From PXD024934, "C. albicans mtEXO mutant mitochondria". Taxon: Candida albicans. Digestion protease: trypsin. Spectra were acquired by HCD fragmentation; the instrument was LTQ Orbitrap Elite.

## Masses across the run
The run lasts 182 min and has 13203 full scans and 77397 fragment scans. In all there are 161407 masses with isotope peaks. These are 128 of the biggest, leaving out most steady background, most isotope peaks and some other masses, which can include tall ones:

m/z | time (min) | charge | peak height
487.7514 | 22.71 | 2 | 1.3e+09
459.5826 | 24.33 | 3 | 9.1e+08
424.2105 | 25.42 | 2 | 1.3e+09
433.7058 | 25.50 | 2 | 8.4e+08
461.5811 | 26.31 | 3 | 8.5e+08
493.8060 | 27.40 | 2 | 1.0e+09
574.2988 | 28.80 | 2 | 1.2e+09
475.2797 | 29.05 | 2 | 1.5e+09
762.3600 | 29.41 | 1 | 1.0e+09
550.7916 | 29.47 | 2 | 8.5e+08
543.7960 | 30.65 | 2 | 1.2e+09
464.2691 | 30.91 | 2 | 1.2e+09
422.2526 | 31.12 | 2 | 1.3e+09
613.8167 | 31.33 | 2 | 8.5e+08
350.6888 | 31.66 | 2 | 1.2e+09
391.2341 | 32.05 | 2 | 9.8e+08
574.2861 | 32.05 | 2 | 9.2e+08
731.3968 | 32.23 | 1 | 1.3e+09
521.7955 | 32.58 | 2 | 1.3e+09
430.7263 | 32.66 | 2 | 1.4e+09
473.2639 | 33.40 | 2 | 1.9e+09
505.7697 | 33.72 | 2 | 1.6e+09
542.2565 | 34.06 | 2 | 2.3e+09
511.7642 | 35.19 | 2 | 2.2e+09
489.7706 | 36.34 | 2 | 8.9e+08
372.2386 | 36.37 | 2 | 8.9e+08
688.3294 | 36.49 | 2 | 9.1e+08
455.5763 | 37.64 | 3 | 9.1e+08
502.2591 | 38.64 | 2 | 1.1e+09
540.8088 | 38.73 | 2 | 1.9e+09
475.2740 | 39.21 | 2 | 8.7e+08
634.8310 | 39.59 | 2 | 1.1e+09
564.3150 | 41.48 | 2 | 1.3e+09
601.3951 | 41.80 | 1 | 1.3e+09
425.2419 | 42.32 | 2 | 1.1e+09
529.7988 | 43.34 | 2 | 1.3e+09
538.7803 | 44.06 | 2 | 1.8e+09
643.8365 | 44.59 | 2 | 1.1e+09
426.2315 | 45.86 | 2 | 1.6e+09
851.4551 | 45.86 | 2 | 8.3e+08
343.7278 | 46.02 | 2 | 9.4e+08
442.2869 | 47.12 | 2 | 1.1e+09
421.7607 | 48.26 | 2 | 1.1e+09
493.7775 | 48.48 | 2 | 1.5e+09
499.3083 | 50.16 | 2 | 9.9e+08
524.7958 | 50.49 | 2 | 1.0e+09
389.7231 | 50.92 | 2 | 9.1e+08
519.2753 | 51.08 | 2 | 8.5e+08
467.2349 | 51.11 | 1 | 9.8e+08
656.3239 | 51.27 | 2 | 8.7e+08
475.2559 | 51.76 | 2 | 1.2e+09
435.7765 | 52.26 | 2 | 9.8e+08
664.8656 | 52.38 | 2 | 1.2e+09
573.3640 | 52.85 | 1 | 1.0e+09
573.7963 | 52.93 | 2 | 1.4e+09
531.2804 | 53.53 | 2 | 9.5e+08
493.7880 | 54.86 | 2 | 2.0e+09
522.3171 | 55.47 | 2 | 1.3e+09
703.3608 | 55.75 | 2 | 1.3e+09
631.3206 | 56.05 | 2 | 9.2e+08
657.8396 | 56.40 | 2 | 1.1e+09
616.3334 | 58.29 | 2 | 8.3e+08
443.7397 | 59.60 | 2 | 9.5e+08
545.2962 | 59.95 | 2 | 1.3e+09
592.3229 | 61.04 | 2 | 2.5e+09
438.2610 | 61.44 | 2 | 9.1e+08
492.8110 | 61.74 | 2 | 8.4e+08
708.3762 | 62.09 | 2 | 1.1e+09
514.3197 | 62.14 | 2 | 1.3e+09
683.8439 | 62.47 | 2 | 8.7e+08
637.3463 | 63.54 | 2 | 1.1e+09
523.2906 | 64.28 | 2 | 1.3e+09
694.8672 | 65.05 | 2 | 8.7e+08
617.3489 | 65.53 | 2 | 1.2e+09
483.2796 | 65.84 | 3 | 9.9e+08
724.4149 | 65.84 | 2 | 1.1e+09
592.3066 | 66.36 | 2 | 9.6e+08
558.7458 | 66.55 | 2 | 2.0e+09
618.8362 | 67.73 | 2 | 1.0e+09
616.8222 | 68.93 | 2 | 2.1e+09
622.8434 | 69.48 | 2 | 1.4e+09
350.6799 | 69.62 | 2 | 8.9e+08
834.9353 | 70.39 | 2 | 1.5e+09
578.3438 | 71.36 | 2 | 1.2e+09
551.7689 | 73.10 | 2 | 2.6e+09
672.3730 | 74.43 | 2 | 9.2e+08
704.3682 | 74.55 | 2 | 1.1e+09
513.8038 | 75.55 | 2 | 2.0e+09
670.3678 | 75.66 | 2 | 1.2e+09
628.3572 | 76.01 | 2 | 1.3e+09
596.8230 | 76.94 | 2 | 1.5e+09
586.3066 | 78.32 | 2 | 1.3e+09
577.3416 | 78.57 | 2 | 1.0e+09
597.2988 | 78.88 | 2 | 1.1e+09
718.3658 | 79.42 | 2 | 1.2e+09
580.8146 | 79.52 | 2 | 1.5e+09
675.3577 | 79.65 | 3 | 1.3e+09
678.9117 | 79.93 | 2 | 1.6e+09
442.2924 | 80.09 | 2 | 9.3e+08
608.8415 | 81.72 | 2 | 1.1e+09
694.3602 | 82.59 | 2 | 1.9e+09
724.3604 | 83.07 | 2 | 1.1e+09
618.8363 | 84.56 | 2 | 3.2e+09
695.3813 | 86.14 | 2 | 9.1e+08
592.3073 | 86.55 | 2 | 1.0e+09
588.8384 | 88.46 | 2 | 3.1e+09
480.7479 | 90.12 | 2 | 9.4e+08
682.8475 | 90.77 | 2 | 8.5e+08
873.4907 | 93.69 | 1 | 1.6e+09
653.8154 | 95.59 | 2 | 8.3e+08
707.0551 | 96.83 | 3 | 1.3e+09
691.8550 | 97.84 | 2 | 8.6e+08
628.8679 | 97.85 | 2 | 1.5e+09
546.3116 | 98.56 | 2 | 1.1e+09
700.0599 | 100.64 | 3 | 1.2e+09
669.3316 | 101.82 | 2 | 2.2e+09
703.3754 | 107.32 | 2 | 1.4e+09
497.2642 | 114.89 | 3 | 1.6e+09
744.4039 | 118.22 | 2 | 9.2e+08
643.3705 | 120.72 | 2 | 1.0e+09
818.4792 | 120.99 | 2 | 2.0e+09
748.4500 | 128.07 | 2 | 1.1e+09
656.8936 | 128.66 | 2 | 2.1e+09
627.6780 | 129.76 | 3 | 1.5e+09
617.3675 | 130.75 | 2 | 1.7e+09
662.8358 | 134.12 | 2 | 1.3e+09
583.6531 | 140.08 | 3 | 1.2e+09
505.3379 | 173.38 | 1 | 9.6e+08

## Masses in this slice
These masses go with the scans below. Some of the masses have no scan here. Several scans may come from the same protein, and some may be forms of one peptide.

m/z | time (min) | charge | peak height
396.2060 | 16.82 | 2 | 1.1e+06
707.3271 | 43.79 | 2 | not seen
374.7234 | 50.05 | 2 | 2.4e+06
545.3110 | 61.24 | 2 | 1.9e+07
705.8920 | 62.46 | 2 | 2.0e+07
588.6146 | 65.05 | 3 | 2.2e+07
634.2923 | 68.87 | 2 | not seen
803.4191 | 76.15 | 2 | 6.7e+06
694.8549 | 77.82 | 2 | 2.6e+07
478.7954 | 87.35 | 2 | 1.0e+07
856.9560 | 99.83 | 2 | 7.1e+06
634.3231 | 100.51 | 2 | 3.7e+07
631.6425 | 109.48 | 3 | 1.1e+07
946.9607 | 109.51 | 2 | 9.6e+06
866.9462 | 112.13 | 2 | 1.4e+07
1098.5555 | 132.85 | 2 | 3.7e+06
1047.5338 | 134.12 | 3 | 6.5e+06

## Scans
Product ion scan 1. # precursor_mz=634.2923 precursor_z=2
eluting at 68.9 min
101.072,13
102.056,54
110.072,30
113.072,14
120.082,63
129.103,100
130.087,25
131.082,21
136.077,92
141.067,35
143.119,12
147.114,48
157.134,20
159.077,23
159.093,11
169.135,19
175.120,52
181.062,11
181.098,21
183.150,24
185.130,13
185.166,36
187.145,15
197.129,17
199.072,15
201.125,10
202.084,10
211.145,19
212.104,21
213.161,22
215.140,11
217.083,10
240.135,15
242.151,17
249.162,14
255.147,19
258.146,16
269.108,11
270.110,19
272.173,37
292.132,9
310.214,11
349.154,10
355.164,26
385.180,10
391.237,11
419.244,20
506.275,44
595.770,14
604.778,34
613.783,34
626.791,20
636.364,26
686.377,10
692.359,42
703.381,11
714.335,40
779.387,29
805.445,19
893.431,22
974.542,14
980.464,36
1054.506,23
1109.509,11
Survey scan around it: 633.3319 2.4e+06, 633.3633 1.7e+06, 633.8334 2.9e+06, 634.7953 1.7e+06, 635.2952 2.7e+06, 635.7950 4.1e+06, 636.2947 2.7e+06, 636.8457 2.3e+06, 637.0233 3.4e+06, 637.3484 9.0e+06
Call: GTESNSWSFPR
Confidence: secure, 99%
From: Decapping enzyme complex catalytic subunit (DCP2, A0A1D8PTQ2)
Annotation: 102.056: E immonium, 120.082: F immonium, 131.082: a2, 141.067: b2-H2O, 159.077: b2, 159.093: W immonium, 175.120: y1, 255.147: y2-NH3, 270.110: b3-H2O, 272.173: y2, 419.244: y3, 506.275: y4, 692.359: y5, 779.387: y6, 893.431: y7, 980.464: y8, 1109.509: y9

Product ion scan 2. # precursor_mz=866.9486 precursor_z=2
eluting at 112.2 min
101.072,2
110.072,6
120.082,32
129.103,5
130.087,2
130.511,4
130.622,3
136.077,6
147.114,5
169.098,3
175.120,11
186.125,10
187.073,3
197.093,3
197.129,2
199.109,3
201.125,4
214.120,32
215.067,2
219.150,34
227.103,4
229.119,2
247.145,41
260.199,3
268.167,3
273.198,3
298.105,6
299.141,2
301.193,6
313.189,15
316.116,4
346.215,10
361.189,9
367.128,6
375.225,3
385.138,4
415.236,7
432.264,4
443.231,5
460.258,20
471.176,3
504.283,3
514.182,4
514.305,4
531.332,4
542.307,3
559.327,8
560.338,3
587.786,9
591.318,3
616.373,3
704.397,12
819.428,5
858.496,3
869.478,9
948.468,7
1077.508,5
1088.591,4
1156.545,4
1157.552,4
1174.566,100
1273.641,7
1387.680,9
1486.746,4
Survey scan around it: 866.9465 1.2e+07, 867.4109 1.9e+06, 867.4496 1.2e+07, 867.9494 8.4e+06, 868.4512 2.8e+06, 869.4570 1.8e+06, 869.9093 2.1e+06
Call: FVVNVPEEDLSSIER
Confidence: secure, 99%
From: Decapping enzyme complex catalytic subunit (DCP2, A0A1D8PTQ2)
Annotation: 120.082: F immonium, 175.120: y1, 186.125: int. VN-CO, 197.129: int. VP, 199.109: int. PE-CO, 201.125: int. LS, 214.120: int. VN, 219.150: a2, 227.103: int. PE, 229.119: int. DL, 247.145: b2, 313.189: int. VVN, 346.215: b3, 432.264: a4, 443.231: b4-NH3, 460.258: b4, 471.176: int. PEED, 504.283: y4, 531.332: a5, 559.327: b5, 587.786: y10^2, 591.318: y5, 704.397: y6, 819.428: y7, 948.468: y8, 1077.508: y9, 1156.545: y10-H2O, 1157.552: y10-H2O iso1, 1174.566: y10, 1273.641: y11, 1387.680: y12, 1486.746: y13

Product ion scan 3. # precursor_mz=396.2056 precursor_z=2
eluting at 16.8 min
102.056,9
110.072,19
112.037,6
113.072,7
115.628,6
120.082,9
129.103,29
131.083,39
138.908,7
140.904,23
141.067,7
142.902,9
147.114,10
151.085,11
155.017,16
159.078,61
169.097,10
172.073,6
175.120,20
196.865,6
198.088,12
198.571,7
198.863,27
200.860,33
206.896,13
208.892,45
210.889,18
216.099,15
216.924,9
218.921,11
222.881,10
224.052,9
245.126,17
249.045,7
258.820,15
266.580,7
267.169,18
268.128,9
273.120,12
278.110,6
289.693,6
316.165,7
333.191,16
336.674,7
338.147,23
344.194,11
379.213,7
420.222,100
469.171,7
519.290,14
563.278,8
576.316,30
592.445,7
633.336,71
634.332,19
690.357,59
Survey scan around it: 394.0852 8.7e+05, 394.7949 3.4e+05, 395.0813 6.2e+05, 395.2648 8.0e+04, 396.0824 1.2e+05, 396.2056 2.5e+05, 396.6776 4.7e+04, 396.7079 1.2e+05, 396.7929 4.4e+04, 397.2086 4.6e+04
Call: TGGGVSASR
Confidence: secure, 99%
From: FACT complex subunit POB3 (POB3, Q5ALL8)
Annotation: 131.083: a2, 141.067: b2-H2O, 159.078: b2, 172.073: int. GGG, 175.120: y1, 198.088: b3-H2O, 216.099: b3, 245.126: y2-NH3, 273.120: b4, 316.165: y3-NH3, 333.191: y3, 336.674: y8-H2O^2, 420.222: y4, 519.290: y5, 576.316: y6, 633.336: y7, 690.357: y8

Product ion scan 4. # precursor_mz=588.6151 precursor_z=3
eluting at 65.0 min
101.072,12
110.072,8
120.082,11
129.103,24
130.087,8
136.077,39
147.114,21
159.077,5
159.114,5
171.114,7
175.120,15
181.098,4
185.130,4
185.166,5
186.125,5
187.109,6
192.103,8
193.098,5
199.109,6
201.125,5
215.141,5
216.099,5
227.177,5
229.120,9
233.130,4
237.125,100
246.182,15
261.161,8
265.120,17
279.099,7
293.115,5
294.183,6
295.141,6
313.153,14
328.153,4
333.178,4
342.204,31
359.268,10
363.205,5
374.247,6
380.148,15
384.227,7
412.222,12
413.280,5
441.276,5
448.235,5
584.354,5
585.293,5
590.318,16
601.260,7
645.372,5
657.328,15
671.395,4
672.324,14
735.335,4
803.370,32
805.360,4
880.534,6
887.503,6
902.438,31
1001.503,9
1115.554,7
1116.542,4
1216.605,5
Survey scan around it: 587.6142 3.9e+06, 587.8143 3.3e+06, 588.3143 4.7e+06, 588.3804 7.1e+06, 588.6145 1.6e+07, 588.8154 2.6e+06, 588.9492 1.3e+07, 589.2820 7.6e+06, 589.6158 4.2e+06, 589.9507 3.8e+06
Call: TYDAPTNVVMSHC[+57.0215]LR
Confidence: secure, 99%
From: FACT complex subunit POB3 (POB3, Q5ALL8)
Annotation: 110.072: H immonium, 136.077: Y immonium, 171.114: int. PT-CO, 175.120: y1, 181.098: int. PT-H2O, 199.109: int. PT, 216.099: int. TN, 237.125: a2, 265.120: b2, 279.099: int. YD, 295.141: int. PTN-H2O, 313.153: int. PTN, 328.153: y5-NH3^2, 380.148: b3, 412.222: int. PTNV, 448.235: y3, 585.293: y4, 657.328: y11^2, 672.324: y5, 803.370: y6, 902.438: y7, 1001.503: y8, 1115.554: y9, 1216.605: y10

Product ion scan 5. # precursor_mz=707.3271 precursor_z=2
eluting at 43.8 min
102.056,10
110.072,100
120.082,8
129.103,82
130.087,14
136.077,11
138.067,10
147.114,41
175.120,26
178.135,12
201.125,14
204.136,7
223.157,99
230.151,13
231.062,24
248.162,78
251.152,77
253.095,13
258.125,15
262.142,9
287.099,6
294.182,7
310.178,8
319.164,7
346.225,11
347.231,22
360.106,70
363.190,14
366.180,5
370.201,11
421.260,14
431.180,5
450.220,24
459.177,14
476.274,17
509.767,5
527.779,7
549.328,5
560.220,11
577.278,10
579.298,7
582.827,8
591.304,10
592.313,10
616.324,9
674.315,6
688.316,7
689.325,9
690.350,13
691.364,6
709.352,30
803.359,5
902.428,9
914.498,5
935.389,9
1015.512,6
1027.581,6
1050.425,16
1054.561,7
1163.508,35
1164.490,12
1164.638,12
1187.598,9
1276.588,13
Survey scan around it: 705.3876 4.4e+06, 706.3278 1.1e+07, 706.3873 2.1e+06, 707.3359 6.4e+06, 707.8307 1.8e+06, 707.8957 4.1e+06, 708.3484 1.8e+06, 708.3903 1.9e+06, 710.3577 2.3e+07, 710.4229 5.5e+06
Call: HLIDENDC[+57.0215]IER
Confidence: secure, 99%
From: Decapping enzyme complex catalytic subunit (DCP2, A0A1D8PTQ2)
Annotation: 102.056: E immonium, 110.072: H immonium, 175.120: y1, 223.157: a2, 251.152: b2, 346.225: b3-H2O, 577.278: y4, 935.389: y7, 1050.425: y8, 1163.508: y9, 1276.588: y10
Another precursor seems to contribute: HIHLDHISTLTK/2 at m/z 707.90, with 147.114: y1, 248.162: y2, 549.328: y5, 616.324: b5, 914.498: y8, 1027.581: y9, 1164.638: y10

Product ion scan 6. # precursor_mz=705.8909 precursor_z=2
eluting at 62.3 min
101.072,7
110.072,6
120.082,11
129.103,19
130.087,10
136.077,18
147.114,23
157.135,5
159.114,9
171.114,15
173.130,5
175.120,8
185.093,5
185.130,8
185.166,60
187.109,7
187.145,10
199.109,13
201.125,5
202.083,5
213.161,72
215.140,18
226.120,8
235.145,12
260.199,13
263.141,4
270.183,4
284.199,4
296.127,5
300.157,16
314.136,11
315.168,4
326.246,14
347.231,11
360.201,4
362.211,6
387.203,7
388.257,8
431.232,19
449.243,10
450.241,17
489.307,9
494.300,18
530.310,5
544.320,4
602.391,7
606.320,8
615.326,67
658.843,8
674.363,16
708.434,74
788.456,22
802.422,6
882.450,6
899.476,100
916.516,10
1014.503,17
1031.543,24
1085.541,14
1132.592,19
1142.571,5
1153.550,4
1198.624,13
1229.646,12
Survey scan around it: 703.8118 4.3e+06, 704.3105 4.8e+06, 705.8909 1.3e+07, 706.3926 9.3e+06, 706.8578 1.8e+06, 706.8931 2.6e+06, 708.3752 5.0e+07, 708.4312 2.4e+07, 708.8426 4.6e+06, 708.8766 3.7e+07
Call: IVLADPQGSGLANR
Confidence: secure, 99%
From: Cysteine synthase (CAALFM_C602960WA, A0A1D8PQ13)
Annotation: 101.072: Q immonium, 175.120: y1, 185.166: a2, 202.083: int. GSG, 213.161: b2, 284.199: int. VLA, 300.157: int. LAD, 315.168: int. GSGL, 326.246: b3, 360.201: y3, 450.241: y9^2, 494.300: b5-H2O, 530.310: y5, 674.363: y7, 802.422: y8, 882.450: y9-NH3, 899.476: y9, 1014.503: y10, 1085.541: y11, 1198.624: y12

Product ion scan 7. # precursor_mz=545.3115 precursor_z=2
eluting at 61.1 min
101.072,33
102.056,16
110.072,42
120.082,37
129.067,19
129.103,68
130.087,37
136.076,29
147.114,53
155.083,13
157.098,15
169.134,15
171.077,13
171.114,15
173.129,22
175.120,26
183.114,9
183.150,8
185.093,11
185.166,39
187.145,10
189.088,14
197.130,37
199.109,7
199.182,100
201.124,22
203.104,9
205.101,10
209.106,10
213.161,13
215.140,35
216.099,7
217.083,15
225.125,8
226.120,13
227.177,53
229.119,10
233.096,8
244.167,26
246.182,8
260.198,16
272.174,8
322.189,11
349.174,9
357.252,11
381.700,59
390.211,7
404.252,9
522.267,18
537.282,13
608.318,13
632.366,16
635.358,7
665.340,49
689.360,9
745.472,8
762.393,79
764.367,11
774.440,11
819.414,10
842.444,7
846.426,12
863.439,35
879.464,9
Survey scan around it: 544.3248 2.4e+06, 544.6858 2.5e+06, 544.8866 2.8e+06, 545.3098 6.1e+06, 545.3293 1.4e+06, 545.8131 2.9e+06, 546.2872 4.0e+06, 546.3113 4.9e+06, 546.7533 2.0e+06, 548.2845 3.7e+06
Call: LITPGAFQSR
Confidence: secure, 99%
From: FACT complex subunit POB3 (POB3, Q5ALL8)
Annotation: 101.072: Q immonium, 120.082: F immonium, 175.120: y1, 199.182: a2, 226.120: int. PGA, 227.177: b2, 381.700: y7^2, 390.211: y3, 537.282: y4, 608.318: y5, 665.340: y6, 762.393: y7, 863.439: y8

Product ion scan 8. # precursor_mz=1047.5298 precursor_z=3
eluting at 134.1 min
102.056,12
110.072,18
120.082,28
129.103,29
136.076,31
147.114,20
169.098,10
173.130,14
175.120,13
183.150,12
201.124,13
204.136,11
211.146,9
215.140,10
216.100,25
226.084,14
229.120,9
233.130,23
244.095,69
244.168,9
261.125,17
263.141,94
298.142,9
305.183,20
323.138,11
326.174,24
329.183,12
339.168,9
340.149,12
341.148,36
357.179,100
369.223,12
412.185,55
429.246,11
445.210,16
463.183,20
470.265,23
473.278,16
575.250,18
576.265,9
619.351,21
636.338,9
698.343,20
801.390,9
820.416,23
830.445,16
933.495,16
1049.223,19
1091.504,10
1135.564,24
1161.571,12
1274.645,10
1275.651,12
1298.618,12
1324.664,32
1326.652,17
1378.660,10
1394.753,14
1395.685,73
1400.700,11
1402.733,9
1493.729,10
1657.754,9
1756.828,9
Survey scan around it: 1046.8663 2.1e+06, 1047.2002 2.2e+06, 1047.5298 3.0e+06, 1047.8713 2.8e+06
Call: NELIFNVNN[+0.9840]KPAFEIPYSDISNSNLTGK at M+1
Confidence: uncertain, 45%
Other contenders: NELIFNVN[+0.9840]NKPAFEIPYSDISNSNLTGK at M+1 (outside chance, 35%); NELIFNVNNKPAFEIPYSDISNSNLTGK at M+2 (outside chance, 5%); something else (outside chance, 15%)
The extra dalton could be deamidation or an isotope peak.
From: FACT complex subunit POB3 (POB3, Q5ALL8)
Annotation for the first candidate: 102.056: E immonium, 120.082: F immonium, 129.103: y1-H2O, 136.076: Y immonium, 147.114: y1, 169.098: int. PA, 183.150: int. IP-CO, 201.124: y4-NH3^2, 204.136: y2, 211.146: int. IP, 215.140: int. LT, 216.100: a2, 226.084: b2-H2O, 229.120: int. DI, 233.130: int. PY-CO, 244.095: b2, 261.125: int. PY, 305.183: y3, 329.183: a3, 339.168: b3-H2O, 340.149: b3-NH3, 357.179: b3, 445.210: int. PAFE, 463.183: int. PYSD, 470.265: b4, 619.351: y6, 698.343: y13^2, 820.416: y8, 830.445: b7, 933.495: y9, 1135.564: y11, 1298.618: y12, 1326.652: y24-H2O^2, 1378.660: y13-NH3, 1395.685: y13

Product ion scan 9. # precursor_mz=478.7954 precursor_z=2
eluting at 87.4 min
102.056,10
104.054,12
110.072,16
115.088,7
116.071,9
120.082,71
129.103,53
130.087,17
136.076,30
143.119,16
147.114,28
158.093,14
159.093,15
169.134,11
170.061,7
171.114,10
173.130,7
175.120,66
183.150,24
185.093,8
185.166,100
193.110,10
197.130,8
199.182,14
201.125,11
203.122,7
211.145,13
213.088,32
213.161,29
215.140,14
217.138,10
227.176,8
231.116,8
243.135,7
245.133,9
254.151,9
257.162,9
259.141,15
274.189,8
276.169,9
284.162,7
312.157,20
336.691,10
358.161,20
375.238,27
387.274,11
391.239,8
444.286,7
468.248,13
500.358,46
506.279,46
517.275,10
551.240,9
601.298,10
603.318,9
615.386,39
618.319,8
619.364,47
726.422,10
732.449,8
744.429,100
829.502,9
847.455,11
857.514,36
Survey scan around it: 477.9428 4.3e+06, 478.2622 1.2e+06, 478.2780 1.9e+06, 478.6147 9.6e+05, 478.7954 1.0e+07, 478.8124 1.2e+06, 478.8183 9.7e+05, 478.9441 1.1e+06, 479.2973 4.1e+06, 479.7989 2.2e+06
Call: VLEDLLVR
Confidence: secure, 99%
From: Decapping enzyme complex catalytic subunit (DCP2, A0A1D8PTQ2)
Annotation: 102.056: E immonium, 158.093: y1-NH3, 175.120: y1, 185.166: a2, 213.161: b2, 257.162: y2-NH3, 274.189: y2, 358.161: int. LED, 387.274: y3, 500.358: y4, 615.386: y5, 726.422: y6-H2O, 744.429: y6, 857.514: y7
Another precursor seems to contribute: YKPDVPILMVTR/3 at m/z 477.94, with 276.169: y2, 375.238: y3, 506.279: y4, 603.318: b5, 619.364: y5, 732.449: y6, 829.502: y7

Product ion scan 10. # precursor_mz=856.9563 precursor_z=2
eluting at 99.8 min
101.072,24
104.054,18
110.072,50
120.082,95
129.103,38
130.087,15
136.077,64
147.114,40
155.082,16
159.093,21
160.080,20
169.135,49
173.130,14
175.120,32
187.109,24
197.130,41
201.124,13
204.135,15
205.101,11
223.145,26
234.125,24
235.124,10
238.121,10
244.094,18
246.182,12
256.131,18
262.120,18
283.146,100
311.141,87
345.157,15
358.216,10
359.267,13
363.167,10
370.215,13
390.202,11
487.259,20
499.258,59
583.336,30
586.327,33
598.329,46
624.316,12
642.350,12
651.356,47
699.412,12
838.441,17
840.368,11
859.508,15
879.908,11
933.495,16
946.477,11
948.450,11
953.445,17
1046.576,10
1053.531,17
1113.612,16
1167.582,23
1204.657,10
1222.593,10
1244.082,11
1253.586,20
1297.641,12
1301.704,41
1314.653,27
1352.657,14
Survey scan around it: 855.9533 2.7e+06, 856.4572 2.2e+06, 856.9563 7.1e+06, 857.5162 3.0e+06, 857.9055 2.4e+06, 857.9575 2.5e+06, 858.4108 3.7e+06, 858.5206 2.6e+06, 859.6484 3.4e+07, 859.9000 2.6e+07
Call: FYVPGTIENETTIVK at M+2
Confidence: secure, 99%
From: FACT complex subunit POB3 (POB3, Q5ALL8)
Annotation: 120.082: F immonium, 129.103: y1-H2O, 130.087: y1-NH3, 136.077: Y immonium, 147.114: y1, 238.121: int. PGT-H2O, 246.182: y2, 256.131: int. PGT, 283.146: a2, 311.141: b2, 359.267: y3, 642.350: y12-H2O^2, 651.356: y12^2, 933.495: y8, 1046.576: y9, 1204.657: y11, 1301.704: y12, 1352.657: b12

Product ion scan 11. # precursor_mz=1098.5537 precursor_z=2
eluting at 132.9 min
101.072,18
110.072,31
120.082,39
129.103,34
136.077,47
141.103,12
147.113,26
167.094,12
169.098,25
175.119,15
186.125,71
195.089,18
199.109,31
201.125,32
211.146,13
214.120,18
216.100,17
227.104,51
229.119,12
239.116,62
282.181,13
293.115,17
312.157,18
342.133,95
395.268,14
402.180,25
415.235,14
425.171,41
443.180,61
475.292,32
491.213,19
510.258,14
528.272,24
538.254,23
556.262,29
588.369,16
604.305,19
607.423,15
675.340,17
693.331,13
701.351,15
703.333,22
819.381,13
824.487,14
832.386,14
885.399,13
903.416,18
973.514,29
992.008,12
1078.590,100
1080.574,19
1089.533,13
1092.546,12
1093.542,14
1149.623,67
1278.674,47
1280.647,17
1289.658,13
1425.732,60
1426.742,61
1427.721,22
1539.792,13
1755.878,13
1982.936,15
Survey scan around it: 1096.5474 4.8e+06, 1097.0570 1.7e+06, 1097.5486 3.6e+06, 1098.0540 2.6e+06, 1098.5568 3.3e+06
Call: NVPEDTLFEAPTYEISQIK at M+2
Confidence: probable, 85%
Other contenders: something else (outside chance, 15%)
From: Decapping enzyme complex catalytic subunit (DCP2, A0A1D8PTQ2)
Annotation: 101.072: Q immonium, 120.082: F immonium, 129.103: y1-H2O, 136.077: Y immonium, 147.113: y1, 186.125: a2, 214.120: b2, 342.133: int. PED, 443.180: int. PEDT, 475.292: y4, 491.213: int. PTYE, 556.262: int. PEDTL, 588.369: y5, 604.305: int. PTYEI, 703.333: int. PEDTLF, 1078.590: y9, 1149.623: y10, 1278.674: y11, 1425.732: y12, 1426.742: y12 iso1

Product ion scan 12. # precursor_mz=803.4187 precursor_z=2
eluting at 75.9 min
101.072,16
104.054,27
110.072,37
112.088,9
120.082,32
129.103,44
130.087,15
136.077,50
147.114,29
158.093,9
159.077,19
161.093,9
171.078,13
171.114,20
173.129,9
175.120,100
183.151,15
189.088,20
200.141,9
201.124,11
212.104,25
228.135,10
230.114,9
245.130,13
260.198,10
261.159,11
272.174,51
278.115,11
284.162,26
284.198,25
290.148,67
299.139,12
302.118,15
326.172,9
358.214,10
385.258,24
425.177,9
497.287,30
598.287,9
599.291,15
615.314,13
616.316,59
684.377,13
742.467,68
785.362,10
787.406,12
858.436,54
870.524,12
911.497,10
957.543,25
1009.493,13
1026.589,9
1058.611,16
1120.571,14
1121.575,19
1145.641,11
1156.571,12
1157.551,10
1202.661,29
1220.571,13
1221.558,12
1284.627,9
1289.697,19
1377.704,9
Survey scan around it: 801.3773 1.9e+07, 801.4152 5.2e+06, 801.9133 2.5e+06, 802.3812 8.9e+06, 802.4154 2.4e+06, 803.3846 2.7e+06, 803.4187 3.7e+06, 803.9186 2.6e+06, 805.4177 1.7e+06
Call: ASASSGSTSQPFLLPR
Confidence: secure, 99%
From: FACT complex subunit POB3 (POB3, Q5ALL8)
Annotation: 101.072: Q immonium, 112.088: R-NH3 immonium, 120.082: F immonium, 158.093: y1-NH3, 159.077: b2, 175.120: y1, 212.104: b3-H2O, 230.114: b3, 272.174: y2, 299.139: b4-H2O, 358.214: int. PFL, 385.258: y3, 742.467: y6, 870.524: y7, 1058.611: y9, 1145.641: y10, 1202.661: y11, 1289.697: y12

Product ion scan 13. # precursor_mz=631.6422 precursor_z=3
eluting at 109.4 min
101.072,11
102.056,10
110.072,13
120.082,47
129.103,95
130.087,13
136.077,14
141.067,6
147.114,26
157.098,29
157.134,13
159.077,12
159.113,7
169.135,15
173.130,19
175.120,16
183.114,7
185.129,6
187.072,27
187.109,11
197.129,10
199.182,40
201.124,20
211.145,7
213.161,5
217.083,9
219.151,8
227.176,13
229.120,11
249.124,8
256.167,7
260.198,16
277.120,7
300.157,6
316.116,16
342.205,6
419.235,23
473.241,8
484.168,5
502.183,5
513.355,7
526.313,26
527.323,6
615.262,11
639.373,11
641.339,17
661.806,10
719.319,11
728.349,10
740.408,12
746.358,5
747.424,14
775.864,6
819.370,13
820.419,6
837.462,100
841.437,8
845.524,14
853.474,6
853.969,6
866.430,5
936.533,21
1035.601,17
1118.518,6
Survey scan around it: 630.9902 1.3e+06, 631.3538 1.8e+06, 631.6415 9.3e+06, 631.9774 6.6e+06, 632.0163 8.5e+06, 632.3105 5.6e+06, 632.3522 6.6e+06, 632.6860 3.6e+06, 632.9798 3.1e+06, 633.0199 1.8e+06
Call: GVVSLDGFDHDDFTQLK
Confidence: secure, 99%
From: FACT complex subunit POB3 (POB3, Q5ALL8)
Annotation: 101.072: Q immonium, 110.072: H immonium, 120.082: F immonium, 129.103: a2, 130.087: y1-NH3, 147.114: y1, 157.098: b2, 256.167: b3, 260.198: y2, 661.806: y11^2, 719.319: y12^2, 775.864: y13^2, 866.430: y7, 1118.518: y9
Another precursor seems to contribute: LLDTDTSIVVPVDTHIR/3 at m/z 632.02, with 175.120: y1, 227.176: b2, 342.205: b3, 526.313: y4, 641.339: y5, 740.408: y6, 746.358: b7, 837.462: y7, 936.533: y8, 1035.601: y9

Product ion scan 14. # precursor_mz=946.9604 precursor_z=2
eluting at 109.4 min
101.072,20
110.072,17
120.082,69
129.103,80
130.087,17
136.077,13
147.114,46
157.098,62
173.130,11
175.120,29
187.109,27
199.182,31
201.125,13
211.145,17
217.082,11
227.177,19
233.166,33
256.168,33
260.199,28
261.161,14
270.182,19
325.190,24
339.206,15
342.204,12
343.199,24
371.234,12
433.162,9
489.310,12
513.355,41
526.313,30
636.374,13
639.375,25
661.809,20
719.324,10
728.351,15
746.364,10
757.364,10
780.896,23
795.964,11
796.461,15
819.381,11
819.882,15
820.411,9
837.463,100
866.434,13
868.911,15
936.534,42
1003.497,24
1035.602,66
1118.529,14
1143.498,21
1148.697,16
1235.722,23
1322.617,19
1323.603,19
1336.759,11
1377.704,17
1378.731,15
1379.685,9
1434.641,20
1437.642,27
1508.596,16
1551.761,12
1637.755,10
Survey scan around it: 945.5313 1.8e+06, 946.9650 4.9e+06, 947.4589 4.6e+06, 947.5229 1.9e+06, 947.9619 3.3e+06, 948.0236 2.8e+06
Same neutral mass as scan 13, in a different charge state and at about the same time. Shared peaks include that scan's b2, b3, y1, y2, y7, y9, y11^2 and y12^2.
Call: GVVSLDGFDHDDFTQLK
Confidence: secure, 99%
From: FACT complex subunit POB3 (POB3, Q5ALL8)
Annotation: 101.072: Q immonium, 110.072: H immonium, 120.082: F immonium, 129.103: a2, 130.087: y1-NH3, 147.114: y1, 157.098: b2, 173.130: int. SL-CO, 187.109: int. VS, 201.125: int. SL, 256.168: b3, 260.199: y2, 325.190: b4-H2O, 343.199: b4, 371.234: y3-NH3, 489.310: y4, 636.374: y5, 661.809: y11^2, 719.324: y12^2, 819.381: y14^2, 819.882: y14^2 iso1, 866.434: y7, 868.911: y15^2, 1003.497: y8, 1118.529: y9, 1322.617: y11, 1437.642: y12, 1637.755: y14
Another precursor seems to contribute: LLDTDTSIVVPVDTHIR/2 at m/z 947.52, with 175.120: y1, 227.177: b2, 342.204: b3, 526.313: y4, 746.364: b7, 837.463: y7, 936.534: y8, 1035.602: y9, 1235.722: y11

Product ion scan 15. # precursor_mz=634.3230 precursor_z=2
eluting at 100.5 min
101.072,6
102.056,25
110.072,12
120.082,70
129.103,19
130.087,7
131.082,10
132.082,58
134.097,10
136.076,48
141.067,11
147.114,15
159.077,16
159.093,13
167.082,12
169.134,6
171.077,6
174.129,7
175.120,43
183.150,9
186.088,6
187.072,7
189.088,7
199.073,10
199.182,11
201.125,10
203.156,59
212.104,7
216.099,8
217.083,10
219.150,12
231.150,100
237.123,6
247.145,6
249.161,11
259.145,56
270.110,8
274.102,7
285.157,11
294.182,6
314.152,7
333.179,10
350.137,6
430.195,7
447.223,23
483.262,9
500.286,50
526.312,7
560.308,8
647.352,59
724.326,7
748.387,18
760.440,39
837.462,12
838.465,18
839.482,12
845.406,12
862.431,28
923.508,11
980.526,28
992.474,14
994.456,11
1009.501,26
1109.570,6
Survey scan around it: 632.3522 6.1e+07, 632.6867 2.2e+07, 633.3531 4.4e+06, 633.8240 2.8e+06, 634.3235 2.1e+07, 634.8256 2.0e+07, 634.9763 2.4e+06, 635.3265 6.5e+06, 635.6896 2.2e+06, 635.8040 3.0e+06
Call: ASEGYLFPLDR
Confidence: secure, 99%
From: FACT complex subunit POB3 (POB3, Q5ALL8)
Annotation: 102.056: E immonium, 120.082: F immonium, 131.082: a2, 136.076: Y immonium, 141.067: b2-H2O, 159.077: b2, 175.120: y1, 270.110: b3-H2O, 274.102: int. SEG, 350.137: int. EGY, 483.262: y4-NH3, 500.286: y4, 647.352: y5, 760.440: y6, 923.508: y7, 980.526: y8, 1109.570: y9

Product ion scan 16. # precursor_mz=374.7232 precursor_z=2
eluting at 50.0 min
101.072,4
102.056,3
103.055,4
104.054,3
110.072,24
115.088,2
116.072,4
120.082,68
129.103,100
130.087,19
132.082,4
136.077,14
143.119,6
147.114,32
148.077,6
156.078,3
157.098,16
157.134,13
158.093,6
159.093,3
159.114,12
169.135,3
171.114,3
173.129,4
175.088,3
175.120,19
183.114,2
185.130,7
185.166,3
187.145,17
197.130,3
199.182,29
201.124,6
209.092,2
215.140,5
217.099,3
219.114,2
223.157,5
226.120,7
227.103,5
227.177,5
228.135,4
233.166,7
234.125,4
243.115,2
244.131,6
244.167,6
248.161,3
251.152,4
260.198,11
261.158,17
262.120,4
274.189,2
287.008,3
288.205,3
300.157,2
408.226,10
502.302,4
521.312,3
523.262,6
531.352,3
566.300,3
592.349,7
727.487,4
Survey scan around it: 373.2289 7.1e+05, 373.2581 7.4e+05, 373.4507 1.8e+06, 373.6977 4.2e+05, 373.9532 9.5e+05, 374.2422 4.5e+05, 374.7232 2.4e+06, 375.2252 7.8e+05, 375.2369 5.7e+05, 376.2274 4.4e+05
Call: GVALFNK
Confidence: favoured, 80%
Other contenders: something else (outside chance, 20%)
From: Decapping enzyme complex catalytic subunit (DCP2, A0A1D8PTQ2), if the peptide is right
Annotation: 120.082: F immonium, 129.103: a2, 130.087: y1-NH3, 143.119: int. VA-CO, 147.114: y1, 157.098: b2, 157.134: int. AL-CO, 171.114: int. VA, 185.130: int. AL, 228.135: b3, 234.125: int. FN-CO, 244.131: y2-NH3, 261.158: y2, 262.120: int. FN, 408.226: y3, 521.312: y4, 592.349: y5

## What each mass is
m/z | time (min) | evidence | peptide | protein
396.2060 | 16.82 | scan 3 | TGGGVSASR | POB3
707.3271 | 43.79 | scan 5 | HLIDENDC[+57.0215]IER | DCP2
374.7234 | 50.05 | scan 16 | GVALFNK (uncertain) | DCP2, if the peptide is right
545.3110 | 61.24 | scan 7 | LITPGAFQSR | POB3
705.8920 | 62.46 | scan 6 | IVLADPQGSGLANR | Cysteine synthase (A0A1D8PQ13)
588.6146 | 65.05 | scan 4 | TYDAPTNVVMSHC[+57.0215]LR | POB3
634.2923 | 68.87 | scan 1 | GTESNSWSFPR | DCP2
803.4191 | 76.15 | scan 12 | ASASSGSTSQPFLLPR | POB3
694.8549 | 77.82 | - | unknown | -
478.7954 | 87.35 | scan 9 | VLEDLLVR | DCP2
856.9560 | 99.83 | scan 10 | FYVPGTIENETTIVK at M+2 | POB3
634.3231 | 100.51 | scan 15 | ASEGYLFPLDR | POB3
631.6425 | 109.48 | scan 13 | GVVSLDGFDHDDFTQLK | POB3
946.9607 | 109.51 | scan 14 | GVVSLDGFDHDDFTQLK | POB3
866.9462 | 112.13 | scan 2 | FVVNVPEEDLSSIER | DCP2
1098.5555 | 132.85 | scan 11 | NVPEDTLFEAPTYEISQIK at M+2 | DCP2
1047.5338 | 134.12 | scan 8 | NELIFNVNN[+0.9840]KPAFEIPYSDISNSNLTGK at M+1 (uncertain) | POB3

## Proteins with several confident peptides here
- Scans 1, 2, 5, 9 and 11: 5 peptides of Decapping enzyme complex catalytic subunit (DCP2, A0A1D8PTQ2). These scans cover residues 17-39, 121-131, 158-168 and 182-200 of its 907 residues. Scan 16 may belong here too.
- Scans 3, 4, 7, 8, 10, 12, 13, 14 and 15: 8 peptides of FACT complex subunit POB3 (POB3, Q5ALL8). These scans cover residues 31-46, 71-87, 118-145, 168-182, 328-342, 349-358, 370-380 and 405-413 of its 538 residues.